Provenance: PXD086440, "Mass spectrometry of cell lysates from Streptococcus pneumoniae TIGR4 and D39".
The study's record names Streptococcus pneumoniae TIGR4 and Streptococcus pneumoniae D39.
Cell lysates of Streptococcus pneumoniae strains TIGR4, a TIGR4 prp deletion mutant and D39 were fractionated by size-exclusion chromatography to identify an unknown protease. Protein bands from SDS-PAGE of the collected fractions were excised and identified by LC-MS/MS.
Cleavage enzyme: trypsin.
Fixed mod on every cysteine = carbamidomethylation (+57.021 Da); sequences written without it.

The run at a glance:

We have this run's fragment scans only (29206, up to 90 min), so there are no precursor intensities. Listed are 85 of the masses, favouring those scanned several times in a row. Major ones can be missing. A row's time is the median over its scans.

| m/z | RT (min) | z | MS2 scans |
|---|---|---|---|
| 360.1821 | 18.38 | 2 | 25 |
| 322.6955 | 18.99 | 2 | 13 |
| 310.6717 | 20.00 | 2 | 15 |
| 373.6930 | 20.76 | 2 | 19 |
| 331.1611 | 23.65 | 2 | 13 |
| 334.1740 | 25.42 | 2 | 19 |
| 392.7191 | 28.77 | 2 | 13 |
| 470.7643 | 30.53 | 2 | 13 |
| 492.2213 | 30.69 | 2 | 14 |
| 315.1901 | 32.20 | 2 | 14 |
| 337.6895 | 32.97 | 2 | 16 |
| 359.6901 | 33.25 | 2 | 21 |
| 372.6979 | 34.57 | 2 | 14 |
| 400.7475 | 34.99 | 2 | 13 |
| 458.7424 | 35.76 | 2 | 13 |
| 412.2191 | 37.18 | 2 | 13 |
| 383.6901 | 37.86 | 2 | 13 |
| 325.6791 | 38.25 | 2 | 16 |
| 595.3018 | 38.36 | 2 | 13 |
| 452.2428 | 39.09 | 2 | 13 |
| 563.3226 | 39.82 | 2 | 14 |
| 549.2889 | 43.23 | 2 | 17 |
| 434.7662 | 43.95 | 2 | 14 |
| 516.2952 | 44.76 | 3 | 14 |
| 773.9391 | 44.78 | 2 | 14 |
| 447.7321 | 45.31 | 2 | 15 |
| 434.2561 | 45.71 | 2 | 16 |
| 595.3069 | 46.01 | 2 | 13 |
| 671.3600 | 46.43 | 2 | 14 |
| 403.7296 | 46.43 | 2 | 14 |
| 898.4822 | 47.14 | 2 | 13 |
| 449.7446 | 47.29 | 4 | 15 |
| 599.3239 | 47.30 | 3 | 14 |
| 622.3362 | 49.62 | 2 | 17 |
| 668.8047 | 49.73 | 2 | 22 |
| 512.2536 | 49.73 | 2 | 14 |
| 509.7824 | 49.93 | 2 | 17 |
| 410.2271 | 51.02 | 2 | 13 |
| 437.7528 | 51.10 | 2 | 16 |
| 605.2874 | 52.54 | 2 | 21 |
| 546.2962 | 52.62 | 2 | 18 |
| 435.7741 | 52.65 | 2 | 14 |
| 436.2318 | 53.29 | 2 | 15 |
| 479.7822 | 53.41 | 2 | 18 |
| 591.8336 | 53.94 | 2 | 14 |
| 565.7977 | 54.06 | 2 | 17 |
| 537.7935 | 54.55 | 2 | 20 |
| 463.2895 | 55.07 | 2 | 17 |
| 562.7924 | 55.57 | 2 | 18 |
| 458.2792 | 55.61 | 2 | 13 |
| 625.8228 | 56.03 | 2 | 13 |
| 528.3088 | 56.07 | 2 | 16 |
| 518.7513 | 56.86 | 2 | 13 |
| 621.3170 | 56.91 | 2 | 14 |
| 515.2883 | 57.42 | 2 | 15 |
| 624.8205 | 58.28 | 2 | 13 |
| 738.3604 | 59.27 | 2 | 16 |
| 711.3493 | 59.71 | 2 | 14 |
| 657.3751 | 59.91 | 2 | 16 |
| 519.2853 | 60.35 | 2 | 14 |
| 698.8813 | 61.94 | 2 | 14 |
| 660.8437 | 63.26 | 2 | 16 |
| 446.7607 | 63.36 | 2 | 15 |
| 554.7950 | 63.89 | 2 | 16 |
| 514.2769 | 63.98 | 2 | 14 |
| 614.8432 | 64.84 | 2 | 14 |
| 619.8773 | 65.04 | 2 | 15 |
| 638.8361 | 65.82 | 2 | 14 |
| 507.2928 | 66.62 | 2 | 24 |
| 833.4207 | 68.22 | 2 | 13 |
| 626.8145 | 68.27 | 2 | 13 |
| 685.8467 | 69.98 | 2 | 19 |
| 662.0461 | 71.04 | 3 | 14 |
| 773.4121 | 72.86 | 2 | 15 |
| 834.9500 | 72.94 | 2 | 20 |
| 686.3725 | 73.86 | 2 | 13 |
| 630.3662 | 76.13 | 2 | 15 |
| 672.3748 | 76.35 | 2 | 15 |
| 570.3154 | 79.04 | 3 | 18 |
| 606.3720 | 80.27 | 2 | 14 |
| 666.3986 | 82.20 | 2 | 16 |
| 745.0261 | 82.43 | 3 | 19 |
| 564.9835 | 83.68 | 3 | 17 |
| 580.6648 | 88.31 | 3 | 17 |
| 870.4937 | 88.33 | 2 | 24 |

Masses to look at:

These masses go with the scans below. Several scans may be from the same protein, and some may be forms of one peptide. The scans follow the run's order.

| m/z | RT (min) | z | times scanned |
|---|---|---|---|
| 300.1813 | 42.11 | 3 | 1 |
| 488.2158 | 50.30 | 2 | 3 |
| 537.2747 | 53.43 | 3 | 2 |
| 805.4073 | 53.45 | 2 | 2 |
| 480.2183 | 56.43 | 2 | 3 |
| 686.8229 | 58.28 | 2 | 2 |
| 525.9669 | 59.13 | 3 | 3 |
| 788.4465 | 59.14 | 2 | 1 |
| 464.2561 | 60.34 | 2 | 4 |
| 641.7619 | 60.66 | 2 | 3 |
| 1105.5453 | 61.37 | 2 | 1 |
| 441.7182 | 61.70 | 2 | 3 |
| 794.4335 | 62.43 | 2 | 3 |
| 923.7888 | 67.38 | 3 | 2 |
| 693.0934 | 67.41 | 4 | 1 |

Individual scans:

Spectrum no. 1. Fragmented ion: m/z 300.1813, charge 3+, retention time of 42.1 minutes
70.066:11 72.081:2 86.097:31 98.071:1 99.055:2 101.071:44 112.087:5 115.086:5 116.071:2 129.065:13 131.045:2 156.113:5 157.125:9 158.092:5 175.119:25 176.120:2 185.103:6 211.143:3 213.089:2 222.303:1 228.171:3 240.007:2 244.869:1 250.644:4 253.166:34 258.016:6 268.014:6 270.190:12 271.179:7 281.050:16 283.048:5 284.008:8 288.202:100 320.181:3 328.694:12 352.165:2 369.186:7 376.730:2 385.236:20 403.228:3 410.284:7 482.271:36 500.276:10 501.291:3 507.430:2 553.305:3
Likeliest peptide: GAIRPDIR as its M+1 isotope
Est. probability: 0.99
Protein: tRNA uridine(34) hydroxylase (trhO, Q04MY5)
Fragment ions:
- 288.202: y2
- 101.071: a2
- 482.271: y4-H2O
- 86.097: imm. L/I
- 175.119: y1
- 385.236: y6(2+)
- 129.065: b2
- 270.190: y2-H2O
- 328.694: y5(2+)
- 70.066: imm. P
- 500.276: y4
- 369.186: RPD internal
- 271.179: y2-NH3
- 158.092: y1-NH3
- 112.087: imm. R-NH3
- 250.644: y4(2+)
- 320.181: y5-NH3(2+)
- 403.228: y3
- 176.120: y1 M+1

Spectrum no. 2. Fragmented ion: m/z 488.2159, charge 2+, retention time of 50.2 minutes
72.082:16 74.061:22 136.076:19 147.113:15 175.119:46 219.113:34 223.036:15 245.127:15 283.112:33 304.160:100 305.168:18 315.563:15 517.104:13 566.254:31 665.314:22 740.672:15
Likeliest peptide: M(+15.99)YVFDER
Est. probability: 0.99
Protein: tRNA uridine(34) hydroxylase (trhO, Q04MY5)
Fragment ions:
- 304.160: y2
- 175.119: y1
- 283.112: a2
- 566.254: y4
- 665.314: y5
- 136.076: imm. Y
- 72.082: imm. V

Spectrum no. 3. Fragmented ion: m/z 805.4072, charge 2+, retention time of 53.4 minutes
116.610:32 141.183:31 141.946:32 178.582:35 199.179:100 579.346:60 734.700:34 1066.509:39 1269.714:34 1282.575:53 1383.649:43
Likeliest peptide: ILTSEENEDKYLR
Est. probability: 0.90
Protein: tRNA uridine(34) hydroxylase (trhO, Q04MY5)
Fragment ions:
- 199.179: a2
- 1282.575: y10
- 1383.649: y11
- 1066.509: y8

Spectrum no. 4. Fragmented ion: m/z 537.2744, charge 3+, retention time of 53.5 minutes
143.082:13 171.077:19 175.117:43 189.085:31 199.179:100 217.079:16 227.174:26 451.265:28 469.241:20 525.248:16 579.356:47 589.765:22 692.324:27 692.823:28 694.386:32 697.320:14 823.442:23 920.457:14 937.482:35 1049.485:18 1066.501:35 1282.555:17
Likeliest peptide: ILTSEENEDKYLR
Est. probability: 0.99
Protein: tRNA uridine(34) hydroxylase (trhO, Q04MY5)
Fragment ions:
- 199.179: a2
- 579.356: y4
- 175.117: y1
- 937.482: y7
- 1066.501: y8
- 694.386: y5
- 189.085: TS internal
- 451.265: y3
- 692.823: y11(2+) M+1
- 692.324: y11(2+)
- 227.174: b2
- 823.442: y6
- 589.765: y9-NH3(2+)
- 469.241: y7(2+)
- 171.077: TS-H2O internal
- 1049.485: y8-NH3
- 525.248: y8-NH3(2+)
- 920.457: y7-NH3

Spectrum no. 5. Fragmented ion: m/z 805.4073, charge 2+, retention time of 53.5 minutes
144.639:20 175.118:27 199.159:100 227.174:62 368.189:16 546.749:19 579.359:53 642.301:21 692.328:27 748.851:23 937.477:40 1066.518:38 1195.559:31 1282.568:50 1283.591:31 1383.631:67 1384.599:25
The same precursor as scan 3 and at about the same time. Recurring here: scan 3's y8, y10 and y11.
Likeliest peptide: ILTSEENEDKYLR
Est. probability: 0.99
Protein: tRNA uridine(34) hydroxylase (trhO, Q04MY5)
Fragment ions:
- 1383.631: y11
- 227.174: b2
- 579.359: y4
- 1282.568: y10
- 937.477: y7
- 1066.518: y8
- 1195.559: y9
- 175.118: y1
- 692.328: y11(2+)
- 748.851: y12(2+)

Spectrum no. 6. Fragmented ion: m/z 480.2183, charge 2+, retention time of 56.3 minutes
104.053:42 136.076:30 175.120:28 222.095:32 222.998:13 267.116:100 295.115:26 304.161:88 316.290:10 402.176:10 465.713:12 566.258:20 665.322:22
Compared with scan 2, the neutral mass is about 16.00 Da lighter. Shared peaks include that scan's y1, y2, y4 and y5.
Likeliest peptide: MYVFDER
Est. probability: 0.99
Protein: tRNA uridine(34) hydroxylase (trhO, Q04MY5)
Fragment ions:
- 267.116: a2
- 304.161: y2
- 104.053: imm. M
- 136.076: imm. Y
- 175.120: y1
- 295.115: b2
- 665.322: y5
- 566.258: y4

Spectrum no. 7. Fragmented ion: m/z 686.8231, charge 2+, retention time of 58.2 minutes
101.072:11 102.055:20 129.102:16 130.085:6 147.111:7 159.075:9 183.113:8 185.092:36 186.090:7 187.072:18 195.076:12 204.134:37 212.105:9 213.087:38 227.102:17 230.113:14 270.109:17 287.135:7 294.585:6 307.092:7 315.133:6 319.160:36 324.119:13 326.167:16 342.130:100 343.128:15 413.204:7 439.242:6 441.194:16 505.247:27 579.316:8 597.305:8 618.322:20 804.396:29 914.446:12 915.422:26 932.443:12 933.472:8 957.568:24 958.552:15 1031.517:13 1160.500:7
Likeliest peptide: DPEVQGELWDGK
Est. probability: 0.99
Protein: tRNA uridine(34) hydroxylase (trhO, Q04MY5)
Fragment ions:
- 342.130: b3
- 213.087: b2
- 204.134: y2
- 319.160: y3
- 185.092: a2
- 804.396: y7
- 505.247: y4
- 915.422: y8-NH3
- 102.055: imm. E
- 618.322: y5
- 187.072: GE internal
- 227.102: PE internal
- 129.102: y1-H2O
- 441.194: b4
- 1031.517: y9
- 324.119: b3-H2O
- 914.446: y8-H2O
- 932.443: y8
- 195.076: b2-H2O
- 101.072: imm. Q
- 159.075: GE-CO internal
- 147.111: y1
- 413.204: a4
- 130.085: y1-NH3

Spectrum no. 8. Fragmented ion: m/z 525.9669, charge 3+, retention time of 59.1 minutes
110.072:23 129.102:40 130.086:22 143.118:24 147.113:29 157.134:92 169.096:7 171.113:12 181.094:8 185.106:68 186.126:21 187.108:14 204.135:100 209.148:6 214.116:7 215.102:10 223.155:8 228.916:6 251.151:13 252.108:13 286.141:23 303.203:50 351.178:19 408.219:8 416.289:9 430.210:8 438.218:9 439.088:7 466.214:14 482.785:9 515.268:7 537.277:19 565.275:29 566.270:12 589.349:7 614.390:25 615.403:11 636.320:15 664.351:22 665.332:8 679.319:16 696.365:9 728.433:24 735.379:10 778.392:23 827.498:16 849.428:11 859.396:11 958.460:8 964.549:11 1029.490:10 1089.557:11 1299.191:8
Likeliest peptide: IAVDVNHVNPTIVGK
Est. probability: 0.99
Protein: tRNA uridine(34) hydroxylase (trhO, Q04MY5)
Fragment ions:
- 204.135: y2
- 157.134: a2
- 303.203: y3
- 129.102: y1-H2O
- 147.113: y1
- 614.390: y6
- 728.433: y7
- 143.118: AV-CO internal
- 286.141: AVD internal
- 110.072: imm. H
- 130.086: y1-NH3
- 186.126: y2-H2O
- 351.178: VNH internal
- 827.498: y8
- 187.108: y2-NH3
- 252.108: NH internal
- 171.113: AV internal
- 964.549: y9
- 215.102: VD internal
- 416.289: y4
- 482.785: y9(2+)
- 589.349: y11(2+)

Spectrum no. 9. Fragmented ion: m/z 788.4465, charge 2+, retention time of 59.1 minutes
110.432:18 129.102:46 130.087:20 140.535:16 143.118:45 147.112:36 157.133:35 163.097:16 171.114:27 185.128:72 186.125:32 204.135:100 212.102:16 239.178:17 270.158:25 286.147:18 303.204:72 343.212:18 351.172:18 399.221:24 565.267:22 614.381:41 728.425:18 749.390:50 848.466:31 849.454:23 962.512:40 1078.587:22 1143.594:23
Same neutral mass as scan 8, in a different charge state and at about the same time. Shared peaks include that scan's y1, y2, y3, y6 and y7.
Likeliest peptide: IAVDVNHVNPTIVGK
Est. probability: 0.99
Protein: tRNA uridine(34) hydroxylase (trhO, Q04MY5)
Fragment ions:
- 204.135: y2
- 303.204: y3
- 185.128: b2
- 749.390: b7
- 129.102: y1-H2O
- 143.118: AV-CO internal
- 614.381: y6
- 962.512: b9
- 147.112: y1
- 157.133: a2
- 186.125: y2-H2O
- 848.466: b8
- 171.114: AV internal
- 399.221: b4
- 1143.594: b11-NH3
- 1078.587: y10
- 130.087: y1-NH3
- 728.425: y7
- 212.102: NP internal

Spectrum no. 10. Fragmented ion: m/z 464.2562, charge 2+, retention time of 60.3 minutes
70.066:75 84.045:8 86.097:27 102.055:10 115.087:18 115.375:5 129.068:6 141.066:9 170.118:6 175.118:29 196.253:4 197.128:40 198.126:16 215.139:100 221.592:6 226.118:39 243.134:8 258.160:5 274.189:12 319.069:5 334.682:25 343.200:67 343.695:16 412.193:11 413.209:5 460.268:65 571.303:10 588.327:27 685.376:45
Likeliest peptide: ELPQWVR
Est. probability: 0.99
Protein: tRNA uridine(34) hydroxylase (trhO, Q04MY5)
Fragment ions:
- 215.139: a2
- 70.066: imm. P
- 460.268: y3
- 685.376: y5
- 226.118: PQ internal
- 175.118: y1
- 86.097: imm. L/I
- 588.327: y4
- 334.682: y5-NH3(2+)
- 274.189: y2
- 102.055: a1
- 571.303: y4-NH3
- 84.045: imm. E-H2O
- 243.134: b2

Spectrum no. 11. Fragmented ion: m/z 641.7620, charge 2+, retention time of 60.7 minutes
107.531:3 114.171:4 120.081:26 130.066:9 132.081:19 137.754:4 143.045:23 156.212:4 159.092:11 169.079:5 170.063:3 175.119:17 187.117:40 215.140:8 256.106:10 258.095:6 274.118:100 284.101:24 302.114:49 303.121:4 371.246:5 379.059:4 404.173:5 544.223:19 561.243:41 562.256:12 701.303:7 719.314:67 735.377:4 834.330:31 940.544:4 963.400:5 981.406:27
Likeliest peptide: DWFDGTPCER
Est. probability: 0.99
Protein: tRNA uridine(34) hydroxylase (trhO, Q04MY5)
Fragment ions:
- 274.118: a2
- 719.314: y6
- 302.114: b2
- 561.243: y4
- 834.330: y7
- 981.406: y8
- 120.081: imm. F
- 284.101: b2-H2O
- 544.223: y4-NH3
- 175.119: y1
- 159.092: imm. W
- 701.303: y6-H2O
- 963.400: y8-H2O

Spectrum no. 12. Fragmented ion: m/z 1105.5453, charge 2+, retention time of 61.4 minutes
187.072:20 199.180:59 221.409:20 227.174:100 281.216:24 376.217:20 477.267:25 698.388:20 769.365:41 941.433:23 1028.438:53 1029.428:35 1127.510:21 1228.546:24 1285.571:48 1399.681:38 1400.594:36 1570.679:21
Likeliest peptide: ILVADEGINGTVSGDYETTQK
Est. probability: 0.90
Protein: tRNA uridine(34) hydroxylase (trhO, Q04MY5)
Fragment ions:
- 227.174: b2
- 199.180: a2
- 1028.438: y9
- 1285.571: y12
- 769.365: y6
- 477.267: y4
- 1228.546: y11
- 941.433: y8
- 1127.510: y10
- 376.217: y3

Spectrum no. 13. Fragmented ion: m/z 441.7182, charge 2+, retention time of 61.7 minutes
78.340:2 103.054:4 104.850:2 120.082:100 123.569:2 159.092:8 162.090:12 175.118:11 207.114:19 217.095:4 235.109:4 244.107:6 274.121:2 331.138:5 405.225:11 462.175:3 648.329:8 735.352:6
Likeliest peptide: FSGWMVR
Est. probability: 0.98
Protein: tRNA uridine(34) hydroxylase (trhO, Q04MY5)
Fragment ions:
- 120.082: imm. F
- 207.114: a2
- 405.225: y3
- 175.118: y1
- 648.329: y5
- 159.092: imm. W
- 735.352: y6
- 244.107: GW internal
- 331.138: SGW internal
- 235.109: b2
- 217.095: b2-H2O
- 462.175: SGWM internal
- 274.121: b3-H2O

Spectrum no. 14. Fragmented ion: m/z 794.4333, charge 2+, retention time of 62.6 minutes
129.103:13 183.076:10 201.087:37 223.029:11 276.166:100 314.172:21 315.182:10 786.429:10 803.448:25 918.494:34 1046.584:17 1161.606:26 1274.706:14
Likeliest peptide: EALLDKDTVVLDTR
Est. probability: 0.99
Protein: tRNA uridine(34) hydroxylase (trhO, Q04MY5)
Fragment ions:
- 276.166: y2
- 201.087: b2
- 918.494: y8
- 1161.606: y10
- 803.448: y7
- 314.172: b3
- 1046.584: y9
- 1274.706: y11
- 183.076: b2-H2O
- 786.429: y7-NH3

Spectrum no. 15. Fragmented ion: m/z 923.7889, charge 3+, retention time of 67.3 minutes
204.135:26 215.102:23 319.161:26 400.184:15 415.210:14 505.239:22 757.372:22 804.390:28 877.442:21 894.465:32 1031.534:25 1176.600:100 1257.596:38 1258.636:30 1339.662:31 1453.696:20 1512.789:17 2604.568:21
Against scan 7, this peptide measures about 1396.71 Da heavier. Recurring here: that scan's y2, y3, y4, y7 and y9.
Likeliest peptide: DVGQLHGGIATYGKDPEVQGELWDGK
Est. probability: 0.90
Protein: tRNA uridine(34) hydroxylase (trhO, Q04MY5)
Fragment ions:
- 1176.600: y22-H2O(2+)
- 1257.596: y11
- 804.390: y7
- 319.161: y3
- 204.135: y2
- 1031.534: y9
- 215.102: b2
- 505.239: y4
- 877.442: b9
- 400.184: b4

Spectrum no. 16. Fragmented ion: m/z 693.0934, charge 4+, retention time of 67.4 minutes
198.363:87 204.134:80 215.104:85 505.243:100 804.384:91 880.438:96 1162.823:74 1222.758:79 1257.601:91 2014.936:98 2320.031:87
Same neutral mass as scan 15, in a different charge state and at about the same time. Shared peaks include scan 15's b2, y2, y4, y7 and y11.
Likeliest peptide: DVGQLHGGIATYGKDPEVQGELWDGK
Est. probability: 0.60
Protein: tRNA uridine(34) hydroxylase (trhO, Q04MY5), if the peptide is right
Fragment ions:
- 505.243: y4
- 1257.601: y11
- 804.384: y7
- 215.104: b2
- 204.134: y2

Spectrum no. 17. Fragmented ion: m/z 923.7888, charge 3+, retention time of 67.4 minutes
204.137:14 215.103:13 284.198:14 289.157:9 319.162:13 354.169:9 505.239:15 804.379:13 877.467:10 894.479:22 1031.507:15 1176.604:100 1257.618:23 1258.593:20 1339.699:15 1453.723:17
The same precursor as scan 15 and at about the same time. Shared peaks include that scan's b2, y2, y3, y4, y7 and y11.
Likeliest peptide: DVGQLHGGIATYGKDPEVQGELWDGK
Est. probability: 0.90
Protein: tRNA uridine(34) hydroxylase (trhO, Q04MY5)
Fragment ions:
- 1176.604: y22-H2O(2+)
- 1257.618: y11
- 1031.507: y9
- 505.239: y4
- 204.137: y2
- 319.162: y3
- 215.103: b2
- 804.379: y7
- 877.467: b9

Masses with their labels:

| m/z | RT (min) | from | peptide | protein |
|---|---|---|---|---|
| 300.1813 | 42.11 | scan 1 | GAIRPDIR as its M+1 isotope | trhO |
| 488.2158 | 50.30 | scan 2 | M(+15.99)YVFDER | trhO |
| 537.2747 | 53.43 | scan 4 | ILTSEENEDKYLR | trhO |
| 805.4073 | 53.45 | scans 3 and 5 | ILTSEENEDKYLR | trhO |
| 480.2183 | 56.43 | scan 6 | MYVFDER | trhO |
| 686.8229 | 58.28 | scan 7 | DPEVQGELWDGK | trhO |
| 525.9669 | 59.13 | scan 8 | IAVDVNHVNPTIVGK | trhO |
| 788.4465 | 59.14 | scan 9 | IAVDVNHVNPTIVGK | trhO |
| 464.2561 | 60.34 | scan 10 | ELPQWVR | trhO |
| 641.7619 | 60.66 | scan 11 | DWFDGTPCER | trhO |
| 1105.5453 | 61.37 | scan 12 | ILVADEGINGTVSGDYETTQK | trhO |
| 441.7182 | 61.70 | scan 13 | FSGWMVR | trhO |
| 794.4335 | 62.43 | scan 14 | EALLDKDTVVLDTR | trhO |
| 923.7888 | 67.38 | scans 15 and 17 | DVGQLHGGIATYGKDPEVQGELWDGK | trhO |
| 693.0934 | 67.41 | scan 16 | DVGQLHGGIATYGKDPEVQGELWDGK (uncertain) | trhO, if the peptide is right |

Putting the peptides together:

- Scans 1, 2, 3, 4, 5, 6, 7, 8, 9, 10, 11, 12, 13, 14, 15 and 17: 11 peptides of tRNA uridine(34) hydroxylase (trhO, Q04MY5). These scans cover residues 39-59, 127-140, 152-159, 163-169, 193-199, 204-261 and 274-286 of its 328 residues. Scan 16 may belong here too.